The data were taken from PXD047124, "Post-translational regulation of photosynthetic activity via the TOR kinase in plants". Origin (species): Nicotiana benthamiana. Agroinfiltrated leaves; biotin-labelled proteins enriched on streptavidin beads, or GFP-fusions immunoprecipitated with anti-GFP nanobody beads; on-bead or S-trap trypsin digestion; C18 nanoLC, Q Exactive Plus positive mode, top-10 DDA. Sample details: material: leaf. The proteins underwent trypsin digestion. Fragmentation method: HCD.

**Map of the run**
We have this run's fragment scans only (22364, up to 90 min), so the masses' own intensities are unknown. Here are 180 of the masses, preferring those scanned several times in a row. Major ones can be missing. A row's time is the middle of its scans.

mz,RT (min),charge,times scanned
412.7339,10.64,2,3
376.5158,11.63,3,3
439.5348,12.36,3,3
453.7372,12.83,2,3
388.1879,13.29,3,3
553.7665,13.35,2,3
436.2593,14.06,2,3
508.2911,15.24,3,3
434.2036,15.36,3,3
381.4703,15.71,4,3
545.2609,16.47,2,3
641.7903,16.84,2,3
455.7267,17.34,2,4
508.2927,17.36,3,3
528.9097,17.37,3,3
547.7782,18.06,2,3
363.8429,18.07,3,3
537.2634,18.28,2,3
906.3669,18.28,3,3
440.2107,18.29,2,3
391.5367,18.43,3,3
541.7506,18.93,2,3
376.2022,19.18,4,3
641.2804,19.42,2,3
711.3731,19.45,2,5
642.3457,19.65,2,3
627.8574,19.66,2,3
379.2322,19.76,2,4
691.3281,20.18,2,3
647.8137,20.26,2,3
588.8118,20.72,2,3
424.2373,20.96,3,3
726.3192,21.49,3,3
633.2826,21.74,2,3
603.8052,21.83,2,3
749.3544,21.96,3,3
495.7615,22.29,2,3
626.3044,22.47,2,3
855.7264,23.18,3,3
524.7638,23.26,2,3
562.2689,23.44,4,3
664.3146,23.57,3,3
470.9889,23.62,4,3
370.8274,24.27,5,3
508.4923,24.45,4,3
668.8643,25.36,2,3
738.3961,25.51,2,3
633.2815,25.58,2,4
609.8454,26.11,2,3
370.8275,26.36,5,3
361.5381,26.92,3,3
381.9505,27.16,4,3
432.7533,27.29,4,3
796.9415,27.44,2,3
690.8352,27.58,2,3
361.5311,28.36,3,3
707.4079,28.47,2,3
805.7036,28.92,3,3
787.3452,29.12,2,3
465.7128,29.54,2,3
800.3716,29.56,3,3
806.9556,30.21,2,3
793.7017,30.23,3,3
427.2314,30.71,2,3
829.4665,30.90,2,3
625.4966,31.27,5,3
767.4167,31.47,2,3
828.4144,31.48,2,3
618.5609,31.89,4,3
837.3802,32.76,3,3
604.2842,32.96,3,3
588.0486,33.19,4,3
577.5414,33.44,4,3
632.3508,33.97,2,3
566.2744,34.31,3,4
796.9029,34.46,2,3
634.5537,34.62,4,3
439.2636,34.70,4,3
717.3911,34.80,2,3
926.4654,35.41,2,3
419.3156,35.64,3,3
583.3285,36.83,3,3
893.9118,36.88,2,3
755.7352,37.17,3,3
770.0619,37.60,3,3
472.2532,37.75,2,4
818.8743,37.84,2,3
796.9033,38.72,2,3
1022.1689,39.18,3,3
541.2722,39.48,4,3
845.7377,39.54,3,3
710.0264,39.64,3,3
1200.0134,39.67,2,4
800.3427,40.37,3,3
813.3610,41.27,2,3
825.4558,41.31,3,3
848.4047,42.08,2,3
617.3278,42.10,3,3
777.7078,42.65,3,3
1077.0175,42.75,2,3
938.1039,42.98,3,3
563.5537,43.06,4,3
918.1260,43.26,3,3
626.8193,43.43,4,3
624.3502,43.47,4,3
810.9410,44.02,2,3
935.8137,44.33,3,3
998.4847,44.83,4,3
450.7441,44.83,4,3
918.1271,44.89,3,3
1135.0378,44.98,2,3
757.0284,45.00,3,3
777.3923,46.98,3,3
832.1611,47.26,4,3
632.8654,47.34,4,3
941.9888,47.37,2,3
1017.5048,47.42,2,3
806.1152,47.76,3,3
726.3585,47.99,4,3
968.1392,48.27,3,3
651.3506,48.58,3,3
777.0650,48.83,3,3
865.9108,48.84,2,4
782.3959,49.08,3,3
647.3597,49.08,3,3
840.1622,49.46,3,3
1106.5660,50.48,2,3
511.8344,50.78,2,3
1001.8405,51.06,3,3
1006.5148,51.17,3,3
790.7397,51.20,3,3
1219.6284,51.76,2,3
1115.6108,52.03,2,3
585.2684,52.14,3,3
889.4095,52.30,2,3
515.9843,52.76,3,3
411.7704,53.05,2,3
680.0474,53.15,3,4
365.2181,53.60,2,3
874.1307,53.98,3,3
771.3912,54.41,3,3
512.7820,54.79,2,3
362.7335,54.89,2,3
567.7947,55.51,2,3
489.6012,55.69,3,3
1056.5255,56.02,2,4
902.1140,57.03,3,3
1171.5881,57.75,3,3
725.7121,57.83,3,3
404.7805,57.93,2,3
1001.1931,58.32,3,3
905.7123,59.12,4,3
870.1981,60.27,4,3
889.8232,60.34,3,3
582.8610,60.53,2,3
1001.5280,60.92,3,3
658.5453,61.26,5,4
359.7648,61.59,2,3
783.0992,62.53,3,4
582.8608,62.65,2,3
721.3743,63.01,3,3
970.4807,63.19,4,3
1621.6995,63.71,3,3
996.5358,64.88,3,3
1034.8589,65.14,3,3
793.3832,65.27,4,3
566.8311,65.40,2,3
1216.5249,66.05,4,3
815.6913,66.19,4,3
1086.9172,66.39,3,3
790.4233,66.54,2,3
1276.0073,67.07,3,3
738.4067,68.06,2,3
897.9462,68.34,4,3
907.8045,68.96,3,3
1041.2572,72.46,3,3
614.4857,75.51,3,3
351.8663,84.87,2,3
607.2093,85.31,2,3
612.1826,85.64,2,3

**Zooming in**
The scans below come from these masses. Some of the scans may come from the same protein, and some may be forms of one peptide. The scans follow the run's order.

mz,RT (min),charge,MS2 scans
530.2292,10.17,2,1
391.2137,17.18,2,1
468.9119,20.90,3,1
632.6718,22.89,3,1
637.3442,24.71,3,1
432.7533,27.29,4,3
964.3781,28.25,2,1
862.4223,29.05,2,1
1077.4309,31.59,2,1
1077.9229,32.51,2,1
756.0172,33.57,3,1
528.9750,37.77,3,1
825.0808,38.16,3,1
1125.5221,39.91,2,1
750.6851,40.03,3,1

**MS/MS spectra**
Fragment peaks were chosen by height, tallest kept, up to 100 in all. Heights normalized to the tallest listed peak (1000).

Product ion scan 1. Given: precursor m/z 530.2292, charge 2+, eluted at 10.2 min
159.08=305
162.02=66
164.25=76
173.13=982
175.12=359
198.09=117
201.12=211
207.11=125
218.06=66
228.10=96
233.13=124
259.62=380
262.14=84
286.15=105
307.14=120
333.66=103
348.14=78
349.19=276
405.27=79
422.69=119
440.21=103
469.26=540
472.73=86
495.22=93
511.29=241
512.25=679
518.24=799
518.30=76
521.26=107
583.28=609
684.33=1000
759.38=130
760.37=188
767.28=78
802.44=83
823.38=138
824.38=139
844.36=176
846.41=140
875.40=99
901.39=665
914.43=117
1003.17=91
Best candidate: ASGC[+57.0215]TAYSSR
Estimated probability: 0.99
Protein: Xyloglucan endotransglucosylase/hydrolase (LOC104223096, A0A1U7WEU7, Nicotiana sylvestris)
Ions assigned:
- y6, 684.33
- y4, 512.25
- y8, 901.39
- y5, 583.28
- y1, 175.12
- b2, 159.08
- y3, 349.19
- y7, 844.36
- y7++, 422.69
- b3-H2O, 198.09
- y6-H2O++, 333.66
- y4-NH3, 495.22
- internal GC[+57.0215], 218.06

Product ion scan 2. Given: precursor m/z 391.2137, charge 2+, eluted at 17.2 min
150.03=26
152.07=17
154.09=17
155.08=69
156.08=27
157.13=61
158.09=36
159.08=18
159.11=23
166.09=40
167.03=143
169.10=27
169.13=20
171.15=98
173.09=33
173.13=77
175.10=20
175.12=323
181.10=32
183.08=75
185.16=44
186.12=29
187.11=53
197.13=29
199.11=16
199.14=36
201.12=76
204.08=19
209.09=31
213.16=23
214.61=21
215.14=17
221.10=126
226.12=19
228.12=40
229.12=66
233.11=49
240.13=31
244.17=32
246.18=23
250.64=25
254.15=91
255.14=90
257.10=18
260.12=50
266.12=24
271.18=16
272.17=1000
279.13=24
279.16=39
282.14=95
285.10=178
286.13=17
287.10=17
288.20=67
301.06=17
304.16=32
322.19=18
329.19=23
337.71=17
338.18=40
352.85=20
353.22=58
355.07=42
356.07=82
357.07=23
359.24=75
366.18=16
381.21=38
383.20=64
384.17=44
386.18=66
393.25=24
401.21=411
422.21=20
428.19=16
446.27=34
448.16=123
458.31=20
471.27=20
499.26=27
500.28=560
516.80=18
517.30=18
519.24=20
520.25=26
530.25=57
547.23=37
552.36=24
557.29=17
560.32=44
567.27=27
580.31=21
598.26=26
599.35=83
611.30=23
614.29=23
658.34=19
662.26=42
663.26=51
Best candidate: [-17.0265]-QAVVEPR
Estimated probability: 0.95
Protein: Uncharacterized protein LOC104229847 isoform X1 (LOC104229847, A0A1U7WQK8, Nicotiana sylvestris)
Ions assigned:
- y2, 272.17
- y4, 500.28
- y3, 401.21
- y1, 175.12
- internal VV-CO, 171.15
- b3, 282.14
- a3, 254.15
- y2-NH3, 255.14
- y5, 599.35
- internal VE-CO, 201.12
- b2, 183.08
- a2, 155.08
- internal VE, 229.12
- y3-H2O, 383.20
- b4, 381.21
- internal VV, 199.14
- y1-NH3, 158.09
- y4++, 250.64

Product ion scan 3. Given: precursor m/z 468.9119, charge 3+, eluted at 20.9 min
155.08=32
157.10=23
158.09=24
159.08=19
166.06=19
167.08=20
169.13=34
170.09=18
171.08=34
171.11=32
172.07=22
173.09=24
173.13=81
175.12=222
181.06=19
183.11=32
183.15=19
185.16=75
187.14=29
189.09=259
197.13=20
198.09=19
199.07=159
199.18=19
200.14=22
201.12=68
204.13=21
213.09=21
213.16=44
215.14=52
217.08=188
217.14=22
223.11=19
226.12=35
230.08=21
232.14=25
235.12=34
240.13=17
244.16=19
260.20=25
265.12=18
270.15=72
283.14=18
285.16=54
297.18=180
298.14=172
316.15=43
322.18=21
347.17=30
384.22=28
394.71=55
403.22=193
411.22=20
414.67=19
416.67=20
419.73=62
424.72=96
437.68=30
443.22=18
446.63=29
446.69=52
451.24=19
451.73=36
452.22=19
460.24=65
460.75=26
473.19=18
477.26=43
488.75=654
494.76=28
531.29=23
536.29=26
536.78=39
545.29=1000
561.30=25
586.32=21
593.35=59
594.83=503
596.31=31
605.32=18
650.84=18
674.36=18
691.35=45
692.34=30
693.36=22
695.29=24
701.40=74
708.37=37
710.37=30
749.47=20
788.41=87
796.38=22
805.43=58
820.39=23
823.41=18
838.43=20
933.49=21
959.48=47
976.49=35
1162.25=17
Best candidate: DTVLGNPDVYRR
Estimated probability: 0.99
Protein: Uncharacterized protein LOC104229847 isoform X1 (LOC104229847, A0A1U7WQK8, Nicotiana sylvestris)
Ions assigned:
- y9++, 545.29
- y8++, 488.75
- y10++, 594.83
- a2, 189.09
- y1, 175.12
- y6++, 403.22
- b2, 217.08
- y4++, 297.18
- b3-H2O, 298.14
- b2-H2O, 199.07
- y6-NH3, 788.41
- internal TV-CO, 173.13
- internal VL-CO, 185.16
- internal TV, 201.12
- y7++, 460.24
- y4, 593.35
- y6, 805.43
- y6-NH3++, 394.71
- internal LGN, 285.16
- y8-NH3, 959.48
- y5-NH3, 691.35
- internal VL, 213.16
- b3, 316.15
- y3-NH3, 477.26
- y9-NH3++, 536.78
- y5, 708.37
- y7-NH3++, 451.73
- y8, 976.49
- internal TV-H2O, 183.11
- internal LG, 171.11
- internal VLGN, 384.22
- y9-H2O++, 536.29
- y1-NH3, 158.09
- internal GN, 172.07
- internal PD, 213.09
- y7-H2O++, 451.24

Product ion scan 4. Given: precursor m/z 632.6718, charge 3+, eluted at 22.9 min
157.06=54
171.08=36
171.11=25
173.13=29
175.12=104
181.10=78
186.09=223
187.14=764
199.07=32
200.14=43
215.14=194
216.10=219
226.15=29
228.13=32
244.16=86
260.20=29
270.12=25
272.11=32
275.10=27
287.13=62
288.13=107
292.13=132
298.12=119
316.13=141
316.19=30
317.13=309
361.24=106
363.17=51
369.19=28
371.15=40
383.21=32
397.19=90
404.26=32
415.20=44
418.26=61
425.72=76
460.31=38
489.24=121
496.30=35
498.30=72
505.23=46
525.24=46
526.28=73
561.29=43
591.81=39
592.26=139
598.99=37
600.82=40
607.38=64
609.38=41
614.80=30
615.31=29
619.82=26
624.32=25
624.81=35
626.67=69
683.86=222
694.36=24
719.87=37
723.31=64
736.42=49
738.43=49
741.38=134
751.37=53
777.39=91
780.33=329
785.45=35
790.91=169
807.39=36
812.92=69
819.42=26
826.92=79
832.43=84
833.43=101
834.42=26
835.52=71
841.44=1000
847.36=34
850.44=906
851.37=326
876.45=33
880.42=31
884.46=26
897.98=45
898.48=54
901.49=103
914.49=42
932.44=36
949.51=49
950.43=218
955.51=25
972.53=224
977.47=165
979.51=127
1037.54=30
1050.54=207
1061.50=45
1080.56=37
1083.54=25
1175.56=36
Best candidate: TLTVDMRDEPGARPIPK
Estimated probability: 0.99
Protein: a variant or close relative of Uncharacterized protein At2g34160-like (LOC104222383, A0A1U7VVT8, Nicotiana sylvestris)
Ions assigned:
- y15++, 841.44
- a2, 187.14
- y12++, 683.86
- b2, 215.14
- y14++, 790.91
- y13++, 741.38
- y2, 244.16
- y15-H2O++, 832.43
- b15++, 826.92
- y8, 835.52
- parent-H2O+++, 626.67
- y8++, 418.26
- y16++ isotope, 898.48
- y16++, 897.98
- b9, 1061.50
- y15+++, 561.29
- y16+++, 598.99
- b8, 932.44
- b3, 316.19
- y2-H2O, 226.15

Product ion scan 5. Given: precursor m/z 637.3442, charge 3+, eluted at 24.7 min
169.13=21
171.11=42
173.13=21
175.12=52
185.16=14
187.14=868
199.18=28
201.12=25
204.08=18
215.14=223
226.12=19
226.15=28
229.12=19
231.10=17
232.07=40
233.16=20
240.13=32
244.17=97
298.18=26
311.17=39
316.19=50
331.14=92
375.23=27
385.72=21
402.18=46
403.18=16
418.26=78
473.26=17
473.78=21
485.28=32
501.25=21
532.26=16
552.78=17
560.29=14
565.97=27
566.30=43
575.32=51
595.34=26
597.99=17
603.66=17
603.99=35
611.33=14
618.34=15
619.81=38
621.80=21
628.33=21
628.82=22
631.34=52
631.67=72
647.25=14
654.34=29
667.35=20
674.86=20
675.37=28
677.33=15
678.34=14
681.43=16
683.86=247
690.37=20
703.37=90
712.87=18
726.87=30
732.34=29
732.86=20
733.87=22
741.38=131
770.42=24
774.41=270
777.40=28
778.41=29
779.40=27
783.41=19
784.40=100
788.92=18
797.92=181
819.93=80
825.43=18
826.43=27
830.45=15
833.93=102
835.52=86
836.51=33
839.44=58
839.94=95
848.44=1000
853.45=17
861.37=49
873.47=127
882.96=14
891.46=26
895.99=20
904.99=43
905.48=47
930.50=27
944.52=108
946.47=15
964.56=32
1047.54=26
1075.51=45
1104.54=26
Best candidate: TLTIDMRDEPGARPIPK
Estimated probability: 0.99
Protein: Uncharacterized protein At2g34160-like (LOC104222383, A0A1U7VVT8, Nicotiana sylvestris)
Ions assigned:
- y15++, 848.44
- a2, 187.14
- y12++, 683.86
- b2, 215.14
- y14++, 797.92
- y13++, 741.38
- b15++, 833.93
- y2, 244.17
- y15-NH3++, 839.94
- y8++, 418.26
- parent-NH3+++, 631.67
- y15-H2O++, 839.44
- parent-H2O+++, 631.34
- b3, 316.19
- b9, 1075.51
- y15+++ isotope, 566.30
- y16++, 904.99
- y16+++ isotope, 603.99
- y9, 964.56
- y2-H2O, 226.15
- y15+++, 565.97
- b3-H2O, 298.18
- internal ID-CO, 201.12
- y9-H2O++, 473.78
- y12-H2O++, 674.86
- y13-NH3++, 732.86
- y16-H2O++, 895.99
- internal ID, 229.12
- internal PGA, 226.12
- y14-H2O++, 788.92
- y16+++, 603.66
- internal DMR, 403.18
- b8, 946.47

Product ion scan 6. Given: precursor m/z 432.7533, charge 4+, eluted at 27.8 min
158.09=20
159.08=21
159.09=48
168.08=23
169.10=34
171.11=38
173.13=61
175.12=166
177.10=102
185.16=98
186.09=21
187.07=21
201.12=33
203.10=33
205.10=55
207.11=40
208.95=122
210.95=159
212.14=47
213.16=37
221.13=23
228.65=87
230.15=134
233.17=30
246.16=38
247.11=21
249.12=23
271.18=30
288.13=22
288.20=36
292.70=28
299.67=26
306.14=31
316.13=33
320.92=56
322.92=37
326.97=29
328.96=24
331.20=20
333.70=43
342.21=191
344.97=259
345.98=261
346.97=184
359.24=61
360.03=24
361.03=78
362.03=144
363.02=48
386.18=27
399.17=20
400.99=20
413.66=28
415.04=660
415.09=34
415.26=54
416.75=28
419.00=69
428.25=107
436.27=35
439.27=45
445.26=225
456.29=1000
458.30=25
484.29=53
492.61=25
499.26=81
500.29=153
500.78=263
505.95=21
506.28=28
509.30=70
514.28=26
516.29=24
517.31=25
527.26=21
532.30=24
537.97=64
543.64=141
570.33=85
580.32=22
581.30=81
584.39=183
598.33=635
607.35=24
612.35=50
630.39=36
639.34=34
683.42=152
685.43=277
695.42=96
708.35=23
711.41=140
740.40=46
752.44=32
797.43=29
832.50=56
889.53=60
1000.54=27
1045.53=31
Best candidate: VLRDNIQGFTKPAIR
Estimated probability: 0.75
Ions assigned:
- y4, 456.29
- b5, 598.33
- y6, 685.43
- y9-NH3++, 500.78
- y8++, 445.26
- y3-NH3, 342.21
- y5, 584.39
- y1, 175.12
- y9-H2O++, 500.29
- a6, 683.42
- y14+++, 543.64
- b6, 711.41
- internal TK, 230.15
- parent-H2O++++, 428.25
- internal GF-CO, 177.10
- a2, 185.16
- y4++, 228.65
- a5, 570.33
- internal LRDN, 499.26
- b5-NH3, 581.30
- y9++, 509.30
- y3, 359.24
- y8, 889.53
- y7, 832.50
- internal GF, 205.10
- b4, 484.29
- internal TK-H2O, 212.14
- y4-NH3, 439.27
- b2, 213.16
- y2, 288.20
- y8-H2O++, 436.27
- internal PA, 169.10
- internal GFT, 306.14
- y2-NH3, 271.18
- y5++, 292.70
- y7++, 416.75
- y13+++ isotope, 506.28
- internal RDN, 386.18
- b5++, 299.67
- internal FT, 249.12
- internal FT-CO, 221.13
- internal GFT-H2O, 288.13
- b5-H2O, 580.32
- y13+++, 505.95
- internal QG, 186.09
- y1-NH3, 158.09

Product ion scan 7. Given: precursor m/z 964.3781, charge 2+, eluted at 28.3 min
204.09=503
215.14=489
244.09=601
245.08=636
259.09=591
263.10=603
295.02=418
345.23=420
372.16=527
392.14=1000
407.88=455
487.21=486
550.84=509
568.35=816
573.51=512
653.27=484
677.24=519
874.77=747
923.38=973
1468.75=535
Best candidate: FDELM[+15.9949]AAEAEQNGDNEE
Estimated probability: 0.90
Protein: Uncharacterized protein At2g34160-like (LOC104222383, A0A1U7VVT8, Nicotiana sylvestris)
Ions assigned:
- b3, 392.14
- b8, 923.38
- b2, 263.10
- y2-H2O, 259.09
- y6, 677.24
- b4-H2O, 487.21

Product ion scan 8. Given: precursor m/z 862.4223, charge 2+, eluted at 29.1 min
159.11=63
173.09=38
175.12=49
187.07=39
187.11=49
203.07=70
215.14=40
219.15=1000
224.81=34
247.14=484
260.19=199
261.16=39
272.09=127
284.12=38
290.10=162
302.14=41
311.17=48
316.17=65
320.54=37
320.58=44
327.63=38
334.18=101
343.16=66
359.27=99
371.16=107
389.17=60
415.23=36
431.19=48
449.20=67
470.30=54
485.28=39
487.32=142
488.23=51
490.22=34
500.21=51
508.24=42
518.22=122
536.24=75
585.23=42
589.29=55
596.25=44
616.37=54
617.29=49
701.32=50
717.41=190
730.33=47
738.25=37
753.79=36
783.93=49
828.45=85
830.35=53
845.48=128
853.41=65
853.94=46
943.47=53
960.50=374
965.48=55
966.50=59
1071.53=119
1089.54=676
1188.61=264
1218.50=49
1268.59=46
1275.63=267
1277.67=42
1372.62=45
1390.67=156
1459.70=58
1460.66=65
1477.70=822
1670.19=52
Best candidate: FVSDSVEDQTEQVLK
Estimated probability: 0.99
Protein: Ribonuclease UK114 (LOC104214509, A0A1U7VKW8, Nicotiana sylvestris)
Ions assigned:
- a2, 219.15
- y13, 1477.70
- y9, 1089.54
- b2, 247.14
- y8, 960.50
- y11, 1275.63
- y10, 1188.61
- y2, 260.19
- y6, 717.41
- internal SDS, 290.10
- y12, 1390.67
- y4, 487.32
- y7, 845.48
- internal SDS-H2O, 272.09
- b5-H2O, 518.22
- y9-H2O, 1071.53
- b3, 334.18
- y3, 359.27
- y7-NH3, 828.45
- b5, 536.24
- internal SD, 203.07
- b4, 449.20
- b3-H2O, 316.17
- y13-NH3, 1460.66
- parent-H2O++, 853.41
- internal VS-CO, 159.11
- internal VSDS, 389.17
- y13-H2O, 1459.70
- y4-NH3, 470.30
- y5, 616.37
- y8-NH3, 943.47
- internal VS, 187.11
- b6-H2O, 617.29
- b4-H2O, 431.19
- a5, 508.24
- internal VSD, 302.14
- internal VSD-H2O, 284.12

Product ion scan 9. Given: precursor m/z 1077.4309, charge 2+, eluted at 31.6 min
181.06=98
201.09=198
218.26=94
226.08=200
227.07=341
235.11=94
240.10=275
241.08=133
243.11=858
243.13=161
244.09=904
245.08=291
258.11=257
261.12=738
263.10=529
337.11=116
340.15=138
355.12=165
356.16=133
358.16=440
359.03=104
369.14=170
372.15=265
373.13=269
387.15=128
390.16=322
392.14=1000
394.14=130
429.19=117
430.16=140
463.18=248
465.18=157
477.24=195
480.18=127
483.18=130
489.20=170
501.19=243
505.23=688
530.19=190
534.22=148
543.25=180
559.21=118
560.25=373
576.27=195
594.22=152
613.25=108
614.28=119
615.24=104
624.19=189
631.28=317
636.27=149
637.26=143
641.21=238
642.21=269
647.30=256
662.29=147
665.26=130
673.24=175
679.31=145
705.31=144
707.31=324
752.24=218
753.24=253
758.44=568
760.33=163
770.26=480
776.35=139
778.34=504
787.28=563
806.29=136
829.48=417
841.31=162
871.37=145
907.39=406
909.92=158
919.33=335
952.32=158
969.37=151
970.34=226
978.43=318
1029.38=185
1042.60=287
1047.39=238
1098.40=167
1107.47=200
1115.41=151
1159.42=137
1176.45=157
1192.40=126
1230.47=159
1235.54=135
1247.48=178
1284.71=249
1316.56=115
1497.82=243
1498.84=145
Best candidate: FDELMAAEAEQNGDNEEQN
Estimated probability: 0.99
Protein: Uncharacterized protein At2g34160-like (LOC104222383, A0A1U7VVT8, Nicotiana sylvestris)
Ions assigned:
- b3, 392.14
- y2-NH3, 244.09
- y2-H2O, 243.11
- y2, 261.12
- b4, 505.23
- y7-H2O, 787.28
- b2, 263.10
- b7, 778.34
- internal DEL, 358.16
- b8, 907.39
- y8, 919.33
- b6, 707.31
- y3, 390.16
- b9, 978.43
- y3-NH3, 373.13
- y3-H2O, 372.15
- y4-H2O, 501.19
- y9, 1047.39
- b10, 1107.47
- a4, 477.24
- y9-H2O, 1029.38
- y11, 1247.48
- internal EEQ-H2O, 369.14
- internal DELM, 489.20
- b7-H2O, 760.33
- y11-NH3, 1230.47
- y10, 1176.45
- b5, 636.27
- a6, 679.31
- internal DEL-H2O, 340.15
- y10-NH3, 1159.42
- b11, 1235.54
- internal EEQ, 387.15
- y5-H2O, 615.24
- a2, 235.11

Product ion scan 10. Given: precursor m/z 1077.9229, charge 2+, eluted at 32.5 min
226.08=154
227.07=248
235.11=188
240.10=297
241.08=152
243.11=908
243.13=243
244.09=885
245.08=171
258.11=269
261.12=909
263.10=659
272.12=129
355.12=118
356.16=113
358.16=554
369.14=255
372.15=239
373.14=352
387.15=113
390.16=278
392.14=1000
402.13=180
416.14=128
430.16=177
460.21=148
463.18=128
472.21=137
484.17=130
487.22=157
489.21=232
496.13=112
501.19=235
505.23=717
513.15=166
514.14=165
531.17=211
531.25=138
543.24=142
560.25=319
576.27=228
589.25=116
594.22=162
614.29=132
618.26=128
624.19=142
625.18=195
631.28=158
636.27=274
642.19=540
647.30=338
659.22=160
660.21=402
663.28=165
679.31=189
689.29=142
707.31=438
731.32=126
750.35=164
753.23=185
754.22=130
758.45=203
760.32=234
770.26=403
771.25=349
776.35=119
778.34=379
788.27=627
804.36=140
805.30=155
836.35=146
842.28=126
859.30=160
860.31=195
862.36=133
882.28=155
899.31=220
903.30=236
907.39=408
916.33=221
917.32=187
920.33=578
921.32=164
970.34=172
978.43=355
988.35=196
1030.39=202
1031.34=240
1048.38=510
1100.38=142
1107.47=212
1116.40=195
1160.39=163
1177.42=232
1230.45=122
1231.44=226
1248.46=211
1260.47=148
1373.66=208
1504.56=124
Against scan 9, the neutral mass is about 0.98 Da heavier. The peaks in common include scan 9's b5, b6, b7, b8, b9, b10, y2 and y3. Shifted by that mass: that scan's y8 to 920.33, y9 to 1048.38, y10 to 1177.42, y11 to 1248.46.
Best candidate: FDELMAAEAEQN[+0.9840]GDNEEQN
Estimated probability: 0.85
Not ruled out: FDELMAAEAEQNGDN[+0.9840]EEQN, probability 0.10
Too few site-determining ions to place the modification firmly.
Protein: Uncharacterized protein At2g34160-like (LOC104222383, A0A1U7VVT8, Nicotiana sylvestris)
Ions assigned under the best match:
- b3, 392.14
- y2, 261.12
- y2-H2O, 243.11
- y2-NH3, 244.09
- b4, 505.23
- b2, 263.10
- y7-NH3, 788.27
- y8, 920.33
- internal DEL, 358.16
- y9, 1048.38
- b6, 707.31
- b8, 907.39
- b7, 778.34
- b9, 978.43
- y3-NH3, 373.14
- internal EQ-H2O, 240.10
- y3, 390.16
- b5, 636.27
- internal EQ, 258.11
- internal EEQ-H2O, 369.14
- internal DE-H2O, 227.07
- internal EL, 243.13
- y9-NH3, 1031.34
- y3-H2O, 372.15
- y8-NH3, 903.30
- y4-H2O, 501.19
- b7-H2O, 760.32
- y10, 1177.42
- y11-NH3, 1231.44
- b10, 1107.47
- y11, 1248.46
- y9-H2O, 1030.39
- a2, 235.11
- internal N[+0.9840]GDN, 402.13
- internal EQN[+0.9840]G, 430.16
- internal DE, 245.08
- a7, 750.35
- y10-NH3, 1160.39
- b4-H2O, 487.22
- y7, 805.30
- b6-H2O, 689.29
- internal AAE, 272.12
- internal QN[+0.9840]GD, 416.14
- b5-H2O, 618.26
- y11-H2O, 1230.45
- internal EEQ, 387.15

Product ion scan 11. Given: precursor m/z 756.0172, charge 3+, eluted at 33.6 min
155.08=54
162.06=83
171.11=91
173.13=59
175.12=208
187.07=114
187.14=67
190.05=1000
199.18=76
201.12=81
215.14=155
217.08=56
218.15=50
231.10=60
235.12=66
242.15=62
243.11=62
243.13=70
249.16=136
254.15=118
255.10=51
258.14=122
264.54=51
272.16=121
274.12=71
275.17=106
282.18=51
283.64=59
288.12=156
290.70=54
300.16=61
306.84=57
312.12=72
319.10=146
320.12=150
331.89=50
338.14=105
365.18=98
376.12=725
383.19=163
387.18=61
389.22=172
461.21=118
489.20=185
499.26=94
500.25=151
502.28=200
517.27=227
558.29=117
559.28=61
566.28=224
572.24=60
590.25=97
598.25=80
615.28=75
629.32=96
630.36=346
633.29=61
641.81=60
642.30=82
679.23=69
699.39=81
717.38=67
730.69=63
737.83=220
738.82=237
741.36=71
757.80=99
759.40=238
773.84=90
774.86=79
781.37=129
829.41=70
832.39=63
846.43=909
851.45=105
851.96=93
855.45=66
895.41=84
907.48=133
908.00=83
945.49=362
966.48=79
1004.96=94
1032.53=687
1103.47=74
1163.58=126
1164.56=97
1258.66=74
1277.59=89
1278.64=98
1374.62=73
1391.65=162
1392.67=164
Best candidate: [+42.0106]-M[+15.9949]EGITEGVNNMSVSEIQNQK
Estimated probability: 0.99
Protein: a variant or close relative of Uncharacterized protein At2g34160-like (LOC104222383, A0A1U7VVT8, Nicotiana sylvestris)
Ions assigned:
- b1, 190.05
- y7, 846.43
- b3, 376.12
- y9, 1032.53
- y8, 945.49
- y5, 630.36
- y6, 759.40
- y4, 517.27
- b4, 489.20
- y3, 389.22
- y12, 1391.65
- internal TEG, 288.12
- internal IT, 215.14
- y4-NH3, 500.25
- b2, 319.10
- y10, 1163.58
- y2-NH3, 258.14
- internal GIT, 272.16
- a4, 461.21
- internal GIT-H2O, 254.15
- internal EG, 187.07
- y2, 275.17
- b5, 590.25
- y4-H2O, 499.26
- internal GI, 171.11
- a1, 162.06
- b10, 1103.47
- y12-NH3, 1374.62
- b3-CH4SO, 312.12
- internal EI, 243.13
- y7-NH3, 829.41
- internal IT-CO, 187.14
- internal IQ, 242.15
- internal QN, 243.11
- internal TEGV, 387.18
- internal EGI, 300.16
- b5-H2O, 572.24
- internal TE, 231.10
- internal SE, 217.08
- b2-CH4SO, 255.10

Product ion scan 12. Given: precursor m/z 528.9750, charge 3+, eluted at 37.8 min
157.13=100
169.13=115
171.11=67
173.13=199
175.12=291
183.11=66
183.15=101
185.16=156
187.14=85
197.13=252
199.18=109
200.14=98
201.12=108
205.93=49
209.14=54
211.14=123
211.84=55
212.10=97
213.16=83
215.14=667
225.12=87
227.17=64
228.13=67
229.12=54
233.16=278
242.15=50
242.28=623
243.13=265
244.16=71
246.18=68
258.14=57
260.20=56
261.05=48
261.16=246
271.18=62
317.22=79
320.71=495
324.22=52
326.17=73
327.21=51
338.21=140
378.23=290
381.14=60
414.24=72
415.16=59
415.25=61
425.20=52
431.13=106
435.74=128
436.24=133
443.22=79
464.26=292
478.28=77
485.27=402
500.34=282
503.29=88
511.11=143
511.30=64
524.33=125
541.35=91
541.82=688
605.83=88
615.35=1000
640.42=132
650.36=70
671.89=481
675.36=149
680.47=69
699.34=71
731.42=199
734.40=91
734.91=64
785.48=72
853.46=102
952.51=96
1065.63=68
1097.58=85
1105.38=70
Best candidate: EIIFLVDDVPIRR
Estimated probability: 0.99
Protein: Xyloglucan endotransglucosylase/hydrolase (LOC104223096, A0A1U7WEU7, Nicotiana sylvestris)
Ions assigned:
- y10++, 615.35
- y9++, 541.82
- a2, 215.14
- y5++, 320.71
- y11++, 671.89
- y8++, 485.27
- y1, 175.12
- y6++, 378.23
- internal IF-CO, 233.16
- b2, 243.13
- internal VP, 197.13
- internal IF, 261.16
- internal LV-CO, 185.16
- b3-H2O, 338.21
- y7++ isotope, 436.24
- y5, 640.42
- y7++, 435.74
- y4-NH3, 524.33
- internal PI, 211.14
- internal VP-CO, 169.13
- internal II-CO, 199.18
- y7-NH3, 853.46
- internal PI-CO, 183.15
- y8-NH3, 952.51
- y4, 541.35
- b4, 503.29
- b2-H2O, 225.12
- internal LV, 213.16
- internal LVDD, 443.22
- internal II, 227.17
- y4++, 271.18

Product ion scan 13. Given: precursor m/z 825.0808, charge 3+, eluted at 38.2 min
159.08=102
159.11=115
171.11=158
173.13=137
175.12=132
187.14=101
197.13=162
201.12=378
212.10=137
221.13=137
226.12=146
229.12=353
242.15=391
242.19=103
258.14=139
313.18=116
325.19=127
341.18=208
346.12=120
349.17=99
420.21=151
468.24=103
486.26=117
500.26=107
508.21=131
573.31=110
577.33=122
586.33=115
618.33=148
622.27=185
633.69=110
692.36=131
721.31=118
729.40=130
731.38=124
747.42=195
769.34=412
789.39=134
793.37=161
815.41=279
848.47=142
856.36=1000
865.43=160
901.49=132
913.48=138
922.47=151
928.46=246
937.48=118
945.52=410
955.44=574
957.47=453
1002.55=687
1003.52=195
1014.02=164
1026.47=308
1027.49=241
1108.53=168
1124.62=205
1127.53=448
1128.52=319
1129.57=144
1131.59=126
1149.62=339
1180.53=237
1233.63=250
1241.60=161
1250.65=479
Best candidate: GAIQTFPDKFQITAVSFSDASDK
Estimated probability: 0.98
Protein: U5 small nuclear ribonucleoprotein 40 kDa protein (LOC104237284, A0A1U7XT98, Nicotiana sylvestris)
Ions assigned:
- y8, 856.36
- y9, 955.44
- y11, 1127.53
- y7, 769.34
- b3, 242.15
- y10, 1026.47
- b11, 1233.63
- y17++, 928.46
- internal PDK, 341.18
- y6, 622.27
- y4, 420.21
- b6, 618.33
- internal AVS, 258.14
- internal PDKFQI, 729.40
- y3, 349.17

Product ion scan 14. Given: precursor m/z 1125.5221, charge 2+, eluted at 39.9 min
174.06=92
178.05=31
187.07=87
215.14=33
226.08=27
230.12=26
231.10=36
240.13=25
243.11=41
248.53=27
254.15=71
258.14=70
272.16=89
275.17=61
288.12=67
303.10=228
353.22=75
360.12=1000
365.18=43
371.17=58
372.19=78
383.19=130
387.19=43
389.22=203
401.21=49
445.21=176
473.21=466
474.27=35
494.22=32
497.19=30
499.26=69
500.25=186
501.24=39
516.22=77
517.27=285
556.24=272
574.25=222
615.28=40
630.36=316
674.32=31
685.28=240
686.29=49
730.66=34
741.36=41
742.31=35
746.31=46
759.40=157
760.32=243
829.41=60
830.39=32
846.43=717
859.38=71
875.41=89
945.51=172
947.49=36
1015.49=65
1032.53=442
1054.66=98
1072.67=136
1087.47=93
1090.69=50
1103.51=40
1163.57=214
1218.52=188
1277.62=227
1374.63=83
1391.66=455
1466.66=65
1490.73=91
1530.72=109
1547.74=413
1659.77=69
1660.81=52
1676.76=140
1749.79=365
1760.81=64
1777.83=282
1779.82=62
Compared with scan 11, the neutral mass is about 16.00 Da lighter. Shared peaks include scan 11's y4, y5, y6, y7, y8, y9, y10 and y12. Shifted by that mass: that scan's b1 to 174.06, b2 to 303.10, b3 to 360.12, b4 to 473.21, b5 to 574.25.
Best candidate: [+42.0106]-MEGITEGVNNMSVSEIQNQK
Estimated probability: 0.99
Protein: a variant or close relative of Uncharacterized protein At2g34160-like (LOC104222383, A0A1U7VVT8, Nicotiana sylvestris)
Ions assigned:
- b3, 360.12
- y7, 846.43
- b4, 473.21
- y12, 1391.66
- y9, 1032.53
- y14, 1547.74
- y5, 630.36
- y4, 517.27
- y16, 1777.83
- b5-H2O, 556.24
- b7, 760.32
- b6-H2O, 685.28
- b2, 303.10
- y11, 1277.62
- b5, 574.25
- y10, 1163.57
- y3, 389.22
- b11, 1218.52
- y4-NH3, 500.25
- a4, 445.21
- y8, 945.51
- y6, 759.40
- y14-NH3, 1530.72
- b10, 1087.47
- b1, 174.06
- y13, 1490.73
- internal GIT, 272.16
- internal EG, 187.07
- y12-NH3, 1374.63
- y3-NH3, 372.19
- b8, 859.38
- internal GIT-H2O, 254.15
- y2-NH3, 258.14
- y4-H2O, 499.26
- y15-NH3, 1659.77
- internal TEG, 288.12
- y16-NH3, 1760.81
- y2, 275.17
- y7-NH3, 829.41
- internal EGIT, 401.21
- internal TEGV, 387.19
- internal QN, 243.11
- internal TE, 231.10
- b7-H2O, 742.31
- internal IT, 215.14
- y15-NH3++, 830.39

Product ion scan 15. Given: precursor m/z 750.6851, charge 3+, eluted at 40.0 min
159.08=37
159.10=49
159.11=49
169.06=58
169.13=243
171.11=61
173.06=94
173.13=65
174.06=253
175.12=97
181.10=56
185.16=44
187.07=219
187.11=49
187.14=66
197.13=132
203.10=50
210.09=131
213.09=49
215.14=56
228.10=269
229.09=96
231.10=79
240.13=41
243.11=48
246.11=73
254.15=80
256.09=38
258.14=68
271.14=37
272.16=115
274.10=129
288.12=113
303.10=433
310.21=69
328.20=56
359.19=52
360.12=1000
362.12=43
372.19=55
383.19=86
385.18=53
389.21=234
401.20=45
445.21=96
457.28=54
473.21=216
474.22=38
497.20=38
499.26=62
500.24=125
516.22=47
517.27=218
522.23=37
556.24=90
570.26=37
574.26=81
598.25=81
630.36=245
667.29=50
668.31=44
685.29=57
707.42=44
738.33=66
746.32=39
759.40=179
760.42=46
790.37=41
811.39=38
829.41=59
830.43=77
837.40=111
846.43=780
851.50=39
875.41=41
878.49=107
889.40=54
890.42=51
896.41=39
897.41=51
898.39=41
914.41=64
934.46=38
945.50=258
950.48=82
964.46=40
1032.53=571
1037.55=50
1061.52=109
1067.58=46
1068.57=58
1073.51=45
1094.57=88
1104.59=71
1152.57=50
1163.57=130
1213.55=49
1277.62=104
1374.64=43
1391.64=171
The same neutral mass as scan 14, in a different charge state and at about the same time. The peaks in common include that scan's y5, y6, y7, y8, y9, y10, y11 and y12.
Best candidate: [+42.0106]-MEGITEGVNNMSVSEIQNQK
Estimated probability: 0.99
Protein: a variant or close relative of Uncharacterized protein At2g34160-like (LOC104222383, A0A1U7VVT8, Nicotiana sylvestris)
Ions assigned:
- b3, 360.12
- y7, 846.43
- y9, 1032.53
- b2, 303.10
- y8, 945.50
- b1, 174.06
- y5, 630.36
- y3, 389.21
- internal EG, 187.07
- y4, 517.27
- b4, 473.21
- y6, 759.40
- y12, 1391.64
- internal IT-H2O, 197.13
- y10, 1163.57
- y4-NH3, 500.24
- internal GIT, 272.16
- internal TEG, 288.12
- y11, 1277.62
- internal NN, 229.09
- a4, 445.21
- b5-H2O, 556.24
- b5, 574.26
- internal GIT-H2O, 254.15
- internal TE, 231.10
- y2-NH3, 258.14
- internal IT-CO, 187.14
- y4-H2O, 499.26
- internal GI, 171.11
- y7-NH3, 829.41
- internal EG-H2O, 169.06
- b6-H2O, 685.29
- internal IT, 215.14
- y3-NH3, 372.19
- internal GVNN, 385.18
- internal TE-CO, 203.10
- internal SV, 187.11
- internal TE-H2O, 213.09
- internal SV-CO, 159.11
- internal QN, 243.11
- internal EGIT, 401.20
- y12-NH3, 1374.64
- internal GVN, 271.14
- internal EG-CO, 159.08

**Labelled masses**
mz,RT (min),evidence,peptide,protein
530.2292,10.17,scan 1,ASGC[+57.0215]TAYSSR,Xyloglucan endotransglucosylase/hydrolase (A0A1U7WEU7)
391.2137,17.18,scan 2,[-17.0265]-QAVVEPR,Uncharacterized protein LOC104229847 isoform X1 (A0A1U7WQK8)
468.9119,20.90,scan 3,DTVLGNPDVYRR,Uncharacterized protein LOC104229847 isoform X1 (A0A1U7WQK8)
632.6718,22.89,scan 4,TLTVDMRDEPGARPIPK,a variant or close relative of Uncharacterized protein At2g34160-like (A0A1U7VVT8)
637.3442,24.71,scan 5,TLTIDMRDEPGARPIPK,Uncharacterized protein At2g34160-like (A0A1U7VVT8)
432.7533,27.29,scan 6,VLRDNIQGFTKPAIR (uncertain),-
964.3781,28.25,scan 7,FDELM[+15.9949]AAEAEQNGDNEE,Uncharacterized protein At2g34160-like (A0A1U7VVT8)
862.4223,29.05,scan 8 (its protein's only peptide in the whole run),FVSDSVEDQTEQVLK,Ribonuclease UK114 (A0A1U7VKW8) (rests on one peptide)
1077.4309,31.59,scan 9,FDELMAAEAEQNGDNEEQN,Uncharacterized protein At2g34160-like (A0A1U7VVT8)
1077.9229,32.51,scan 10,FDELMAAEAEQN[+0.9840]GDNEEQN (site uncertain),Uncharacterized protein At2g34160-like (A0A1U7VVT8)
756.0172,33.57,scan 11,[+42.0106]-M[+15.9949]EGITEGVNNMSVSEIQNQK,a variant or close relative of Uncharacterized protein At2g34160-like (A0A1U7VVT8)
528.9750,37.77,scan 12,EIIFLVDDVPIRR,Xyloglucan endotransglucosylase/hydrolase (A0A1U7WEU7)
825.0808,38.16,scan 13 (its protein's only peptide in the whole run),GAIQTFPDKFQITAVSFSDASDK,U5 small nuclear ribonucleoprotein 40 kDa protein (A0A1U7XT98) (rests on one peptide)
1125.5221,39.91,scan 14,[+42.0106]-MEGITEGVNNMSVSEIQNQK,a variant or close relative of Uncharacterized protein At2g34160-like (A0A1U7VVT8)
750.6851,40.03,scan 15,[+42.0106]-MEGITEGVNNMSVSEIQNQK,a variant or close relative of Uncharacterized protein At2g34160-like (A0A1U7VVT8)

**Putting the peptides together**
- Scans 1 and 12: 2 peptides of Xyloglucan endotransglucosylase/hydrolase (LOC104223096, A0A1U7WEU7, Nicotiana sylvestris). These scans cover residues 173-185 and 236-245 of its 296 residues.
- Scans 2 and 3: 2 peptides of Uncharacterized protein LOC104229847 isoform X1 (LOC104229847, A0A1U7WQK8, Nicotiana sylvestris). These scans cover residues 549-567 of its 684 residues.
- Scans 4, 5, 7, 9, 10, 11, 14 and 15: 5 peptides of Uncharacterized protein At2g34160-like (LOC104222383, A0A1U7VVT8, Nicotiana sylvestris) or of its close relatives.